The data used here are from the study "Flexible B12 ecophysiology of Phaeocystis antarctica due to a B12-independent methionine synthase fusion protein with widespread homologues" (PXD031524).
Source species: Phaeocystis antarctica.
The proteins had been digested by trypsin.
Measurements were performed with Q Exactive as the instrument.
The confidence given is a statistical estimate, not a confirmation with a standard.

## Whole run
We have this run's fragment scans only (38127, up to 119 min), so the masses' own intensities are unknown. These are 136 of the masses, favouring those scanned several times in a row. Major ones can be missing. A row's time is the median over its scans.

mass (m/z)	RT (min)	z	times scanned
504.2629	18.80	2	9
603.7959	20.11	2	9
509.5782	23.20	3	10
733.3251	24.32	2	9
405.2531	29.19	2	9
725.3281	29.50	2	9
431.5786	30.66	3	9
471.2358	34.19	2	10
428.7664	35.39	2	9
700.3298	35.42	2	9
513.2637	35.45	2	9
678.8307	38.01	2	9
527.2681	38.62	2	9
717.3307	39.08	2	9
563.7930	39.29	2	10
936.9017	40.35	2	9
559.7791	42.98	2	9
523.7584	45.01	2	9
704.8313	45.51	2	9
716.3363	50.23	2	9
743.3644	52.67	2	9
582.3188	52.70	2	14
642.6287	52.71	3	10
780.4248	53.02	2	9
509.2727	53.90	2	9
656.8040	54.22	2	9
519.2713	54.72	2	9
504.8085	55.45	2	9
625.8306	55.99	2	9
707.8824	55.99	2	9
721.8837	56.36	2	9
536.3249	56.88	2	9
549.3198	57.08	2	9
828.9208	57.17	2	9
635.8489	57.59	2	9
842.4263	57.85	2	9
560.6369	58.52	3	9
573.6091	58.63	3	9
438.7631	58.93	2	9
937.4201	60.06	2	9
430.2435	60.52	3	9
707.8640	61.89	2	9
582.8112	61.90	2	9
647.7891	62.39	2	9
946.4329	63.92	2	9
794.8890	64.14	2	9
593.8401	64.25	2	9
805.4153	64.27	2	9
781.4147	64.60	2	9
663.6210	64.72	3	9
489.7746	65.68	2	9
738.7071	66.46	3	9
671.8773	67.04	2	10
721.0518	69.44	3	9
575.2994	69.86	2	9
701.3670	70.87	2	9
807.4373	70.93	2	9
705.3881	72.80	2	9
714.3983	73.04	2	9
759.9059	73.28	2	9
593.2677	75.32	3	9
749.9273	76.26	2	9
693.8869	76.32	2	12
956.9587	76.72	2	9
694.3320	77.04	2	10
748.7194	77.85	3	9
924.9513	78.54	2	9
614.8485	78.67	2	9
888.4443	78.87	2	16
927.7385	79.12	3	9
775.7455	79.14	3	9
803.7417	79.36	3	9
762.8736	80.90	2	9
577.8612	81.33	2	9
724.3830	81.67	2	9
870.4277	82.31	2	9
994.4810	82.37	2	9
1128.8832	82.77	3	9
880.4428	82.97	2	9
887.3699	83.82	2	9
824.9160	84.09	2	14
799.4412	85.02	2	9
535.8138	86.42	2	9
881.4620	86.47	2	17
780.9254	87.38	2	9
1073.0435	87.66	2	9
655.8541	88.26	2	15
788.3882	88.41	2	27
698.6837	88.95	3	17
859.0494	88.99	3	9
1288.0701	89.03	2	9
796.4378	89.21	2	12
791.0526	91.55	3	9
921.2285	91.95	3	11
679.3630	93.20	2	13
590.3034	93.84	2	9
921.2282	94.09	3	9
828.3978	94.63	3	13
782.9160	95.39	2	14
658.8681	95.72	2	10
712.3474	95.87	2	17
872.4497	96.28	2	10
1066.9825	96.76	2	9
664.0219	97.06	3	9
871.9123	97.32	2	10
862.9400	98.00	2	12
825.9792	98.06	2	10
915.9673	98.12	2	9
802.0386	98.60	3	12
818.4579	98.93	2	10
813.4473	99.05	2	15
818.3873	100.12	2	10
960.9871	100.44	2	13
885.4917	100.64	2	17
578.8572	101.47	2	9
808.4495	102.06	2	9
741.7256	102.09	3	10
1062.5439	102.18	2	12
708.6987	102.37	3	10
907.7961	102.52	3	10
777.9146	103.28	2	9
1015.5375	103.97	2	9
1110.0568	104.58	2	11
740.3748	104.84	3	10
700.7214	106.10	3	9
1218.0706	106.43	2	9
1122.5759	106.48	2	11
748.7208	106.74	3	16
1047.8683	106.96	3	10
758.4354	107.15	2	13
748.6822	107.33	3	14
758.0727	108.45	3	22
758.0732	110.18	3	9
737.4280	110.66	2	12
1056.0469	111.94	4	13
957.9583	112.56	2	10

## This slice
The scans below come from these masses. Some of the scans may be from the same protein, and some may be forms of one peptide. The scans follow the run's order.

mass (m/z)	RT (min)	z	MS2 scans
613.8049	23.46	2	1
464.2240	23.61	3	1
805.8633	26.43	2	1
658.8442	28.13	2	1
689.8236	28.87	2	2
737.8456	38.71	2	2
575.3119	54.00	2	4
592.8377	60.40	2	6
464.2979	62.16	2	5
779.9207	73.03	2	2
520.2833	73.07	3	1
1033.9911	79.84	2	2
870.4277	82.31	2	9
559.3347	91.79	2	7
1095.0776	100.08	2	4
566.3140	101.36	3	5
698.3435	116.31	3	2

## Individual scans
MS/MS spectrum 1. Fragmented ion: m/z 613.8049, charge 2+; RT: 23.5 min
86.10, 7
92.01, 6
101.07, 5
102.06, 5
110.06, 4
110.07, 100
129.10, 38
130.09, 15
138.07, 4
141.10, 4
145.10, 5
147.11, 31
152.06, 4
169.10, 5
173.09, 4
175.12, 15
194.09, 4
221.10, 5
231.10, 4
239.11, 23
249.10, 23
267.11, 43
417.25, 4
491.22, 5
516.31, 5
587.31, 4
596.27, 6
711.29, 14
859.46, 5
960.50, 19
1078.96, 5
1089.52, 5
Assignment: HETEVDVNGVK 0.99
Interpreted peaks:
- 102.06: immonium E
- 110.07: immonium H
- 129.10: y1-18
- 130.09: y1-17
- 147.11: y1
- 231.10: int. ET
- 239.11: a2
- 249.10: b2-18
- 267.11: b2
- 417.25: y4
- 491.22: b9(2+)
- 516.31: y5
- 596.27: b5
- 711.29: b6
- 859.46: y8
- 960.50: y9
- 1089.52: y10

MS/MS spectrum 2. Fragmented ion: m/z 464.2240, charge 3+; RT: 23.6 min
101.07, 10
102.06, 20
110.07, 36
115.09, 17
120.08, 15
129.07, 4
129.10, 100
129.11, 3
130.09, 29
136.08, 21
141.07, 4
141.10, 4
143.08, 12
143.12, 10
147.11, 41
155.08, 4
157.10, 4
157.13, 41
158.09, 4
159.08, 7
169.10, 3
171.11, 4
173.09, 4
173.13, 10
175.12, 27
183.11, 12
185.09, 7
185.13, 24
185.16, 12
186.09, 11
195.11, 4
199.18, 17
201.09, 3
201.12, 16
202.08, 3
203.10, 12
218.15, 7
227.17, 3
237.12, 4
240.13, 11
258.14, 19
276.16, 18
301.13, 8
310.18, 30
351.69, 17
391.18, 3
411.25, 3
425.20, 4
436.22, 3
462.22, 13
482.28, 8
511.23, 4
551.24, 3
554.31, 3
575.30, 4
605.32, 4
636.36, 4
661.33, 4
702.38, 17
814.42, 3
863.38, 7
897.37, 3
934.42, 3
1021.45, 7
Assignment: LAANSASDHVDYK 0.99
Interpreted peaks:
- 110.07: immonium H
- 129.10: y1-18
- 130.09: y1-17
- 136.08: immonium Y
- 147.11: y1
- 157.13: a2
- 185.13: b2
- 310.18: y2
- 425.20: y3
- 511.23: y9(2+)
- 661.33: y5
- 863.38: y7
- 934.42: y8
- 1021.45: y9

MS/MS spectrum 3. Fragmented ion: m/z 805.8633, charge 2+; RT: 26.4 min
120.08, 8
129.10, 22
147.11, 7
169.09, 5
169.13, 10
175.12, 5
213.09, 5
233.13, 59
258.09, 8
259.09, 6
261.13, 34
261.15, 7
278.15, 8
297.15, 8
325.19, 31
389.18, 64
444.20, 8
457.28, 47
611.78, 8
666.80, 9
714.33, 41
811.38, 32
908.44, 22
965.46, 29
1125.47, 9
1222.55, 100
Assignment: M[Oxidation]IQPC[Carbamidomethyl]GPPPPKEED 0.99
Interpreted peaks:
- 233.13: a2
- 258.09: int. PC[Carbamidomethyl]
- 259.09: int. EE
- 261.13: b2
- 325.19: b3-64
- 389.18: b3
- 611.78: y11(2+)
- 666.80: y12-18(2+)
- 714.33: y6
- 811.38: y7
- 908.44: y8
- 965.46: y9
- 1222.55: y11

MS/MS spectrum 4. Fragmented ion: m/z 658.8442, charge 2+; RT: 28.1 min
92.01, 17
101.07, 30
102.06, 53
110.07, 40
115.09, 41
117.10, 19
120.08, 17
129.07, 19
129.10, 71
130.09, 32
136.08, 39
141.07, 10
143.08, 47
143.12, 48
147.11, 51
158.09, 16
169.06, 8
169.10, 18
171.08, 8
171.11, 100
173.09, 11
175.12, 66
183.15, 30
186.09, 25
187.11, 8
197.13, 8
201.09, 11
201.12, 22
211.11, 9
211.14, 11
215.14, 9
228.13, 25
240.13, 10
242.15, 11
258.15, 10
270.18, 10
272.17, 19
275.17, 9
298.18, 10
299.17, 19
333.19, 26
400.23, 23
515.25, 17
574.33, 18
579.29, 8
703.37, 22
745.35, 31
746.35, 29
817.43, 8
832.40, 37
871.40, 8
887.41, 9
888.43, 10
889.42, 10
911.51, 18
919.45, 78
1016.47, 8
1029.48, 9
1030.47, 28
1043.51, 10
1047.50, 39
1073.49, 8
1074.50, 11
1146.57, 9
Assignment: VAVQSEELQSAR 0.99
Interpreted peaks:
- 101.07: immonium Q
- 102.06: immonium E
- 143.12: a2
- 158.09: y1-17
- 171.11: b2
- 175.12: y1
- 270.18: b3
- 299.17: int. AVQ
- 333.19: y3
- 515.25: y9-18(2+)
- 574.33: y5
- 703.37: y6
- 919.45: y8
- 1029.48: y9-18
- 1030.47: y9-17
- 1047.50: y9
- 1146.57: y10

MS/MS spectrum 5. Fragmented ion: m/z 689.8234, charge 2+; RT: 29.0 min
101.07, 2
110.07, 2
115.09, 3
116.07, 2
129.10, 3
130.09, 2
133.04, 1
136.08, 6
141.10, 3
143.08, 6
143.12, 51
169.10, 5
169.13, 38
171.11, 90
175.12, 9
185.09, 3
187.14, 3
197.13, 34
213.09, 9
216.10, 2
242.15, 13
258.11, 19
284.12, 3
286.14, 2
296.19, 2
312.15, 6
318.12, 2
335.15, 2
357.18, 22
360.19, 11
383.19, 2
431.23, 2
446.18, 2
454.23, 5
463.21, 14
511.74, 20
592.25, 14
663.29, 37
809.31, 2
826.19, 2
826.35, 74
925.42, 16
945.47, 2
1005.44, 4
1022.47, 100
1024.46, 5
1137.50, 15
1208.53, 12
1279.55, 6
Assignment: VAADPVYAEQC[Carbamidomethyl]R 0.99
Interpreted peaks:
- 101.07: immonium Q
- 115.09: int. AA-28
- 133.04: immonium C(cam)
- 136.08: immonium Y
- 143.08: int. AA
- 143.12: a2
- 169.13: int. PV-28
- 171.11: b2
- 175.12: y1
- 185.09: int. DP-28
- 197.13: int. PV
- 213.09: int. DP
- 242.15: b3
- 258.11: int. EQ
- 284.12: int. ADP
- 312.15: int. DPV
- 318.12: y2-17
- 335.15: y2
- 357.18: b4
- 360.19: int. PVY
- 383.19: int. ADPV
- 431.23: int. PVYA
- 454.23: b5
- 463.21: y3
- 511.74: y8(2+)
- 592.25: y4
- 663.29: y5
- 826.35: y6
- 925.42: y7
- 1005.44: y8-17
- 1022.47: y8
- 1137.50: y9
- 1208.53: y10

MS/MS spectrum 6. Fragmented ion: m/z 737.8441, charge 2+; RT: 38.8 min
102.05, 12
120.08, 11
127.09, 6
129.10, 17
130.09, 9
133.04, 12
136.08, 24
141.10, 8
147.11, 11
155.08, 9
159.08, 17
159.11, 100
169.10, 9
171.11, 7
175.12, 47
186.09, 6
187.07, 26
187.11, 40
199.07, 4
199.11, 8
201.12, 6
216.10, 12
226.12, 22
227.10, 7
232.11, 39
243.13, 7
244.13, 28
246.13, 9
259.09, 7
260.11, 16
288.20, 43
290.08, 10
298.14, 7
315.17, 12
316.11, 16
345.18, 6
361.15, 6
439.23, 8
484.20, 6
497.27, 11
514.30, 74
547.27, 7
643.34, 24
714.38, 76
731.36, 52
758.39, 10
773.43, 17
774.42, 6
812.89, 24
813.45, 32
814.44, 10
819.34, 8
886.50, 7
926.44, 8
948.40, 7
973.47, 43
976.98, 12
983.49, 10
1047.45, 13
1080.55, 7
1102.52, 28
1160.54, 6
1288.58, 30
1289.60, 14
Assignment: SVGEEC[Carbamidomethyl]VAEPELR 0.99
Interpreted peaks:
- 102.05: immonium E
- 133.04: immonium C(cam)
- 159.08: int. GE-28
- 159.11: a2
- 169.10: b2-18
- 171.11: int. VA
- 175.12: y1
- 187.07: int. GE
- 187.11: b2
- 199.11: int. EP-28
- 226.12: b3-18
- 227.10: int. EP
- 232.11: int. C[Carbamidomethyl]V-28
- 243.13: int. EL
- 244.13: b3
- 259.09: int. EE
- 260.11: int. C[Carbamidomethyl]V
- 288.20: y2
- 290.08: int. EC[Carbamidomethyl]
- 298.14: int. AEP
- 316.11: int. GEE
- 484.20: b5-18
- 497.27: y4-17
- 514.30: y4
- 643.34: y5
- 714.38: y6
- 813.45: y7
- 973.47: y8
- 1102.52: y9
- 1288.58: y11

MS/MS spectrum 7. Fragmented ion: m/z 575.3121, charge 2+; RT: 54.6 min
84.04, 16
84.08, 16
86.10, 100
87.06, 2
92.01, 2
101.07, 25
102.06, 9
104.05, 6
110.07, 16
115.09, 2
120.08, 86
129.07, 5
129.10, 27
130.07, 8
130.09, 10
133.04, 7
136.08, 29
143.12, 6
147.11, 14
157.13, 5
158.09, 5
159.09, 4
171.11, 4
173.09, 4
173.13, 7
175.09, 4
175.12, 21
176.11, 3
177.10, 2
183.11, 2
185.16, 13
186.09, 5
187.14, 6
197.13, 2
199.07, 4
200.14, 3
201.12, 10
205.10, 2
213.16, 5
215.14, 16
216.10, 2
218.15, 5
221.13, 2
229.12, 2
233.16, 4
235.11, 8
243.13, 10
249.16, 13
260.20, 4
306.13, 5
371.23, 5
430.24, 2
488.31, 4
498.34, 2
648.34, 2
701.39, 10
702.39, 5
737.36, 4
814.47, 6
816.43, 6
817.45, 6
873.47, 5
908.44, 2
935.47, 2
Assignment: FGQSELVELK 0.98
Interpreted peaks:
- 84.04: immonium E-18
- 84.08: immonium K-17
- 86.10: immonium L/I
- 101.07: immonium Q
- 102.06: immonium E
- 120.08: immonium F
- 129.10: y1-18
- 130.09: y1-17
- 147.11: y1
- 177.10: a2
- 205.10: b2
- 260.20: y2
- 371.23: y3-18
- 488.31: y4

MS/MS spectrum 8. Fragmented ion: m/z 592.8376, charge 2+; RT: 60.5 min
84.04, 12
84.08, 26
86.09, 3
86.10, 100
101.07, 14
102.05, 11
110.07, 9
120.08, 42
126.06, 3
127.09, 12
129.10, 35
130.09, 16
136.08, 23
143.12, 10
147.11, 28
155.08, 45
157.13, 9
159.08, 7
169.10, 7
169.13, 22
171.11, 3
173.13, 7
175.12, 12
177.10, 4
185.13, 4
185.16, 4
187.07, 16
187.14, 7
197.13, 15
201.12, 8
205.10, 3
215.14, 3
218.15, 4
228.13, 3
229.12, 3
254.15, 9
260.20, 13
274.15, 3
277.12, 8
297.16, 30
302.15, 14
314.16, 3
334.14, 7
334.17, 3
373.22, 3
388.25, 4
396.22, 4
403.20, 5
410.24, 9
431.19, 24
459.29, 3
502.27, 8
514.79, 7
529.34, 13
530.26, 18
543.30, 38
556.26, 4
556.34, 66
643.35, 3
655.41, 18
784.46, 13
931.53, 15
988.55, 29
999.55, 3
Assignment: VPGFEVPAQIK 0.99
Interpreted peaks:
- 84.04: immonium E-18
- 84.08: immonium K-17
- 86.10: immonium L/I
- 101.07: immonium Q
- 102.05: immonium E
- 120.08: immonium F
- 127.09: int. PG-28
- 129.10: y1-18
- 130.09: y1-17
- 147.11: y1
- 155.08: int. PG
- 169.10: int. PA
- 169.13: a2
- 177.10: int. GF-28
- 197.13: b2
- 201.12: int. EV-28
- 205.10: int. GF
- 229.12: int. EV
- 254.15: b3
- 260.20: y2
- 277.12: int. FE
- 297.16: int. PAQ
- 302.15: int. PGF
- 334.14: int. GFE
- 388.25: y3
- 396.22: int. VPAQ
- 410.24: int. PAQI
- 431.19: int. PGFE
- 459.29: y4
- 502.27: a5
- 530.26: b5
- 543.30: y10(2+)
- 556.34: y5
- 655.41: y6
- 784.46: y7
- 931.53: y8
- 988.55: y9

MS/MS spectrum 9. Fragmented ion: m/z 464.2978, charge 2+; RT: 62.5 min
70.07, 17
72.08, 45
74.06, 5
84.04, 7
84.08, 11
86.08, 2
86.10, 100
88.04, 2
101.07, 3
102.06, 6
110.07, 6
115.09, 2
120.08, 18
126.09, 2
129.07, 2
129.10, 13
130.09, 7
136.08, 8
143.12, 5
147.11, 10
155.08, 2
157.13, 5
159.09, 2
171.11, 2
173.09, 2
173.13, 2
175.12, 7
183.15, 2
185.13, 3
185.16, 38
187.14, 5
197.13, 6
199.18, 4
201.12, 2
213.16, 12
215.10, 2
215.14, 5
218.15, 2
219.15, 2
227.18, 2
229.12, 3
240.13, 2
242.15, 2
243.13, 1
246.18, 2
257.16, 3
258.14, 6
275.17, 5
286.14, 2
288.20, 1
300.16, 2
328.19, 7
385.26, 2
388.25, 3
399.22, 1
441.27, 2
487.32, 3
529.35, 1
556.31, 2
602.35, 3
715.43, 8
Assignment: none found

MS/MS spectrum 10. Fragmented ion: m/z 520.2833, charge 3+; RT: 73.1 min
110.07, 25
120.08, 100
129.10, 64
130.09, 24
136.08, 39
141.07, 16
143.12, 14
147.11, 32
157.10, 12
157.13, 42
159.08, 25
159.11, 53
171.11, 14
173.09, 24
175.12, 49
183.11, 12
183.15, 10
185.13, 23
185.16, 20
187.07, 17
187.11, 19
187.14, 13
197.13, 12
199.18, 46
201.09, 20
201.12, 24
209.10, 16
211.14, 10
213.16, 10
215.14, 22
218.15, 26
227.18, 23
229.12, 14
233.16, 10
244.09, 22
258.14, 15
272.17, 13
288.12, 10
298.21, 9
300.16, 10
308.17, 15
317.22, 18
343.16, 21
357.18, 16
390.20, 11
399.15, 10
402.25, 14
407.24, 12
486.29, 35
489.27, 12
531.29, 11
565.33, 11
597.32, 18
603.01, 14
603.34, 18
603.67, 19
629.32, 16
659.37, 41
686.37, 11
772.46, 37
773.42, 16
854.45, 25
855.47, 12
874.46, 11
Assignment: SVAETDAILDQVVAK 0.99
Interpreted peaks:
- 129.10: y1-18
- 130.09: y1-17
- 147.11: y1
- 159.11: y3(2+)
- 187.11: b2
- 201.12: y2-17
- 218.15: y2
- 258.14: b3
- 288.12: int. TDA
- 298.21: int. AIL
- 300.16: int. VAE
- 317.22: y3
- 343.16: int. DQV
- 357.18: int. LDQ
- 659.37: y6
- 772.46: y7

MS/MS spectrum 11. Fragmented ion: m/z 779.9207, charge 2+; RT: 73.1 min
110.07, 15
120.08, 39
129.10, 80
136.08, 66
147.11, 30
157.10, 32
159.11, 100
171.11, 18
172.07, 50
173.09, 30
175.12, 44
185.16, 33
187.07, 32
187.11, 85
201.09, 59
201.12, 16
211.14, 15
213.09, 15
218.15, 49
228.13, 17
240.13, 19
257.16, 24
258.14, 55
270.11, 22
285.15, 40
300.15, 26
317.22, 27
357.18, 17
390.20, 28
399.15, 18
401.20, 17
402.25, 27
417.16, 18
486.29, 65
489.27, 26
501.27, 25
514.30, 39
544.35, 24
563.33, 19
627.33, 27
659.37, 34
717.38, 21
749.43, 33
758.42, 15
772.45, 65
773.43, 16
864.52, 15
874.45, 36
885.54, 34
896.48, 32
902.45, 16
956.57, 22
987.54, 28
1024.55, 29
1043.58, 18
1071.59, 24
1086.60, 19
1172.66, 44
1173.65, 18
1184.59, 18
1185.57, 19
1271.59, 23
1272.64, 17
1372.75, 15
Same neutral mass as scan 10, in a different charge state and at about the same time. Recurring here: that scan's b2, b3, y1, y2, y3, y6 and y7.
Assignment: SVAETDAILDQVVAK 0.99
Interpreted peaks:
- 129.10: y1-18
- 147.11: y1
- 159.11: a2
- 187.11: b2
- 201.12: y2-17
- 218.15: y2
- 240.13: b3-18
- 258.14: b3
- 300.15: int. VAE
- 317.22: y3
- 357.18: int. LDQ
- 401.20: int. VAET
- 417.16: int. AETD
- 544.35: y5
- 659.37: y6
- 772.45: y7
- 885.54: y8
- 956.57: y9
- 1172.66: y11

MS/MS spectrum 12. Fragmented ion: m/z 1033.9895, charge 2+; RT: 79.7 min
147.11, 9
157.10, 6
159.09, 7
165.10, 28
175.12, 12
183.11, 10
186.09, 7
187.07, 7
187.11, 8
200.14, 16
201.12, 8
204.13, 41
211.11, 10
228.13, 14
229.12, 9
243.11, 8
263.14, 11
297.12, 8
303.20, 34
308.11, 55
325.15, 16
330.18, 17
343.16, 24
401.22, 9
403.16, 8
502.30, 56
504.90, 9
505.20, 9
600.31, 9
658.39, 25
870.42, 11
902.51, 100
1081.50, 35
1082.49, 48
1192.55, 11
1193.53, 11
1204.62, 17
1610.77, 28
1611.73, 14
Assignment: FC[Carbamidomethyl]LEQNAGNMPFGVAQVGK 0.90
Interpreted peaks:
- 147.11: y1
- 157.10: int. GV
- 186.09: int. NA
- 187.11: y2-17
- 200.14: int. QV-28
- 204.13: y2
- 228.13: int. QV
- 243.11: int. QN
- 303.20: y3
- 308.11: b2
- 401.22: int. PFGV
- 403.16: int. C[Carbamidomethyl]LE
- 502.30: y5
- 600.31: int. PFGVAQ
- 658.39: y7
- 902.51: y9
- 1204.62: y12

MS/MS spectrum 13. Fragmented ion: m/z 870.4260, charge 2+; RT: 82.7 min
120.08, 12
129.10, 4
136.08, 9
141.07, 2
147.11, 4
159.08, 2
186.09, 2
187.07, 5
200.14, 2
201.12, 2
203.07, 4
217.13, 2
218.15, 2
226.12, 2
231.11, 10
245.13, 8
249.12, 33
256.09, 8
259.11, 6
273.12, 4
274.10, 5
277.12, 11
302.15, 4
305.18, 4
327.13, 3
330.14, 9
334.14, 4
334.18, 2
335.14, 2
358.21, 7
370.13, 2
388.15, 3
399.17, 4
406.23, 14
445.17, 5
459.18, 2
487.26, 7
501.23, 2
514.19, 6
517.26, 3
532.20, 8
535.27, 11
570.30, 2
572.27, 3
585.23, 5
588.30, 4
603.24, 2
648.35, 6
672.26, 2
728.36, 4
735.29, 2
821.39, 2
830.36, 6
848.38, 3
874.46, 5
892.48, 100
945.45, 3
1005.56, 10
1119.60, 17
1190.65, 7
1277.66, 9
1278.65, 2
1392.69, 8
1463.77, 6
Assignment: unidentified

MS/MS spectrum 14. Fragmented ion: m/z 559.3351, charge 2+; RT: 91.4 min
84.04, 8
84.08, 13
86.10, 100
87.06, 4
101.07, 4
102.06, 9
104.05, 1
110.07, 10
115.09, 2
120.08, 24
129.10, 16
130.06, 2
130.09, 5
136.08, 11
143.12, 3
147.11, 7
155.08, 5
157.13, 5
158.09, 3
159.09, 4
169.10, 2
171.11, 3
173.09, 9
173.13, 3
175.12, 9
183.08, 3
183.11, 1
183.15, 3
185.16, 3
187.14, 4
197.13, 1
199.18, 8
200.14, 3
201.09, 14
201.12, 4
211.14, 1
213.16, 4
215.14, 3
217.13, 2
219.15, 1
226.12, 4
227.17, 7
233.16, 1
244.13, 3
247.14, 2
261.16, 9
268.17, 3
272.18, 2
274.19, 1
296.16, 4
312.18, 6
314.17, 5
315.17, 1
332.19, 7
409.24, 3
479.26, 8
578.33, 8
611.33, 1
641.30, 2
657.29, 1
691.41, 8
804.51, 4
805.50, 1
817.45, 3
Assignment: EAILLVFANK 0.99
Interpreted peaks:
- 84.04: immonium E-18
- 84.08: immonium K-17
- 86.10: immonium L/I
- 87.06: immonium N
- 102.06: a1
- 120.08: immonium F
- 129.10: y1-18
- 130.09: y1-17
- 147.11: y1
- 173.09: a2
- 183.08: b2-18
- 185.16: int. LV-28
- 199.18: int. IL-28
- 201.09: b2
- 213.16: int. LV
- 219.15: int. VF-28
- 227.17: int. IL
- 244.13: y2-17
- 247.14: int. VF
- 261.16: y2
- 296.16: b3-18
- 314.17: b3
- 315.17: y3-17
- 332.19: y3
- 409.24: b4-18
- 479.26: y4
- 578.33: y5
- 691.41: y6
- 804.51: y7

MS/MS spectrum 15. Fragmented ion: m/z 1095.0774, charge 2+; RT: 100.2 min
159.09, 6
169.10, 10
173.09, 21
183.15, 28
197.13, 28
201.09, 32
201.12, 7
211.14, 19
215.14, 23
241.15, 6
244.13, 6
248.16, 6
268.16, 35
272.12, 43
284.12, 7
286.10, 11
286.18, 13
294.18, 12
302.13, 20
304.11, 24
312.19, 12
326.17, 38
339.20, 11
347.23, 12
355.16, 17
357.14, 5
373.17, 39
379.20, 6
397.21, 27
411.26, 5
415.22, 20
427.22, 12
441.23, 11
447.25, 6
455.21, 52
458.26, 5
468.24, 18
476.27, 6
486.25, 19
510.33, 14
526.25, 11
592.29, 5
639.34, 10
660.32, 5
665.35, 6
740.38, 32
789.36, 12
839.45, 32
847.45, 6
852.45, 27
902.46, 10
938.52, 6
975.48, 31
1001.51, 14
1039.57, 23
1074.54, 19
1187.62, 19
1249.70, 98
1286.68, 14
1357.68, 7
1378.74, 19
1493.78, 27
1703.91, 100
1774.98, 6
Assignment: LTAEAPLDEPITVVTYEVTK 0.90
Interpreted peaks:
- 169.10: int. AP
- 173.09: int. TA
- 183.15: int. PL-28
- 197.13: b2-18
- 201.09: int. AE
- 201.12: int. TV
- 211.14: int. PL
- 215.14: b2
- 248.16: y2
- 268.16: b3-18
- 272.12: int. AEA
- 284.12: int. TAE-18
- 286.18: b3
- 294.18: int. PIT-18
- 302.13: int. TAE
- 312.19: int. PIT
- 326.17: int. PLD
- 347.23: y3
- 373.17: int. TAEA
- 397.21: b4-18
- 411.26: int. PITV
- 415.22: b4
- 441.23: int. EPIT
- 455.21: int. PLDE
- 458.26: y4-18
- 468.24: b5-18
- 476.27: y4
- 486.25: b5
- 510.33: int. PITVV
- 639.34: y5
- 740.38: y6
- 839.45: y7
- 852.45: y15(2+)
- 938.52: y8
- 1039.57: y9
- 1249.70: y11
- 1378.74: y12
- 1493.78: y13
- 1703.91: y15

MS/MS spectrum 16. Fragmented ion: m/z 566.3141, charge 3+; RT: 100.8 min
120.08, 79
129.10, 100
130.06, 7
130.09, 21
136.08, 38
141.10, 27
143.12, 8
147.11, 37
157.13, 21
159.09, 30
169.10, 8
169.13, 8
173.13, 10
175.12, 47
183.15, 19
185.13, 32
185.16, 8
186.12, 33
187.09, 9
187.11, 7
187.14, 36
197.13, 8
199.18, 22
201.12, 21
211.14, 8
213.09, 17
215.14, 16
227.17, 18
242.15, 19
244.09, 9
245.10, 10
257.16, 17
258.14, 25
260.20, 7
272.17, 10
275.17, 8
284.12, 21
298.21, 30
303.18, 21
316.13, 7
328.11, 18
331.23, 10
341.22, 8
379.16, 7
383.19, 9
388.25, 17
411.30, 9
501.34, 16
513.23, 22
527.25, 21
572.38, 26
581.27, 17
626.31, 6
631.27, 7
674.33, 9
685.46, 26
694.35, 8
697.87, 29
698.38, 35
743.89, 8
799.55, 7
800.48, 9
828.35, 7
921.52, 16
Assignment: GKPDDPM[Oxidation]AALIALLQK 0.99
Interpreted peaks:
- 129.10: y1-18
- 130.09: y1-17
- 147.11: y1
- 169.10: b2-17
- 186.12: b2
- 257.16: y2-18
- 258.14: y2-17
- 275.17: y2
- 298.21: int. ALI
- 316.13: int. PM[Oxidation]A
- 328.11: int. PDD
- 379.16: b7(2+)
- 388.25: y3
- 411.30: int. LIAL
- 501.34: y4
- 513.23: b5
- 572.38: y5
- 685.46: y6
- 828.35: b8

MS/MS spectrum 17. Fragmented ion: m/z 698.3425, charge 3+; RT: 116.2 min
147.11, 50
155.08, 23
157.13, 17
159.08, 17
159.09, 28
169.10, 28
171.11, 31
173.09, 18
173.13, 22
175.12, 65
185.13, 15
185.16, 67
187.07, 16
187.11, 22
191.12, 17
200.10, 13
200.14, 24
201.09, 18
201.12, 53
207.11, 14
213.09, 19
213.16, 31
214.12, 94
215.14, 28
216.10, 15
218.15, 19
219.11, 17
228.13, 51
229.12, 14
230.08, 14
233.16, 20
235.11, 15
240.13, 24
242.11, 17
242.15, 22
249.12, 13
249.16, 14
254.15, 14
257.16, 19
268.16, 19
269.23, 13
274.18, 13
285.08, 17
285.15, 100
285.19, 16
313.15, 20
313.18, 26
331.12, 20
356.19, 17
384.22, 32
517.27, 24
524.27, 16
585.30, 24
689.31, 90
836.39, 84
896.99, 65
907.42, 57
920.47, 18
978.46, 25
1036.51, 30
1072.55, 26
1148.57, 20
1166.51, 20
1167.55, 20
Assignment: AAAAVAAASATASTAAFGDNNAAK 0.90
Interpreted peaks:
- 147.11: y1
- 200.14: y2-18
- 201.12: y2-17
- 214.12: b3
- 218.15: y2
- 242.15: int. AAV
- 257.16: a4
- 285.15: b4
- 313.18: int. AAAV
- 384.22: b5
- 517.27: y5
- 689.31: y7
- 836.39: y8
- 907.42: y9
- 978.46: y10

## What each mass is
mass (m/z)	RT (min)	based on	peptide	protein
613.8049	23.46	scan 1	HETEVDVNGVK	RRM domain-containing protein (A0A7S0E5N5)
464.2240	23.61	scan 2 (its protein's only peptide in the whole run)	LAANSASDHVDYK	serine O-acetyltransferase (A0A7S0HF00) (rests on one peptide)
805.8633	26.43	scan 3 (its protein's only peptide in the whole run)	M[Oxidation]IQPC[Carbamidomethyl]GPPPPKEED	Splicing factor 3B subunit 5 (A0A7S0I1I5) (rests on one peptide)
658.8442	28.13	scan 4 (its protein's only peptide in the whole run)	VAVQSEELQSAR	Uncharacterized protein (A0A7S0NEV7) (rests on one peptide)
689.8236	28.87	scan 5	VAADPVYAEQC[Carbamidomethyl]R	glycine--tRNA ligase (A0A7S0HU55)
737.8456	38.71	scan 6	SVGEEC[Carbamidomethyl]VAEPELR	tyrosine--tRNA ligase (A0A7S0EEZ0)
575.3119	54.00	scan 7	FGQSELVELK	RRM domain-containing protein (A0A7S0E5N5)
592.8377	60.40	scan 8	VPGFEVPAQIK	Glutathione transferase (A0A7S0ENP0)
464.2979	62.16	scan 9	not assigned	-
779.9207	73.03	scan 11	SVAETDAILDQVVAK	Xylose isomerase (A0A7S0HNJ9)
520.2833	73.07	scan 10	SVAETDAILDQVVAK	Xylose isomerase (A0A7S0HNJ9)
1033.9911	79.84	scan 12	FC[Carbamidomethyl]LEQNAGNMPFGVAQVGK	glycine--tRNA ligase (A0A7S0HU55)
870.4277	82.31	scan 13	not assigned	-
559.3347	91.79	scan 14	EAILLVFANK	ADP-ribosylation factor (A0A7S0EN13)
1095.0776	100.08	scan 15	LTAEAPLDEPITVVTYEVTK	glycine--tRNA ligase (A0A7S0HU55)
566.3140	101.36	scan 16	GKPDDPM[Oxidation]AALIALLQK	glycine--tRNA ligase (A0A7S0HU55)
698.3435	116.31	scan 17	AAAAVAAASATASTAAFGDNNAAK	Uncharacterized protein (A0A7S0EFG4)

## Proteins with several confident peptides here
- Scans 1 and 7: 2 peptides of RRM domain-containing protein (PANT1444_LOCUS3786, A0A7S0E5N5). These scans cover residues 43-53 and 95-104 of its 373 residues.
- Scans 5, 12, 15 and 16: 4 peptides of glycine--tRNA ligase (PANT1444_LOCUS16944, A0A7S0HU55). These scans cover residues 218-236, 388-407, 551-562 and 696-711 of its 712 residues.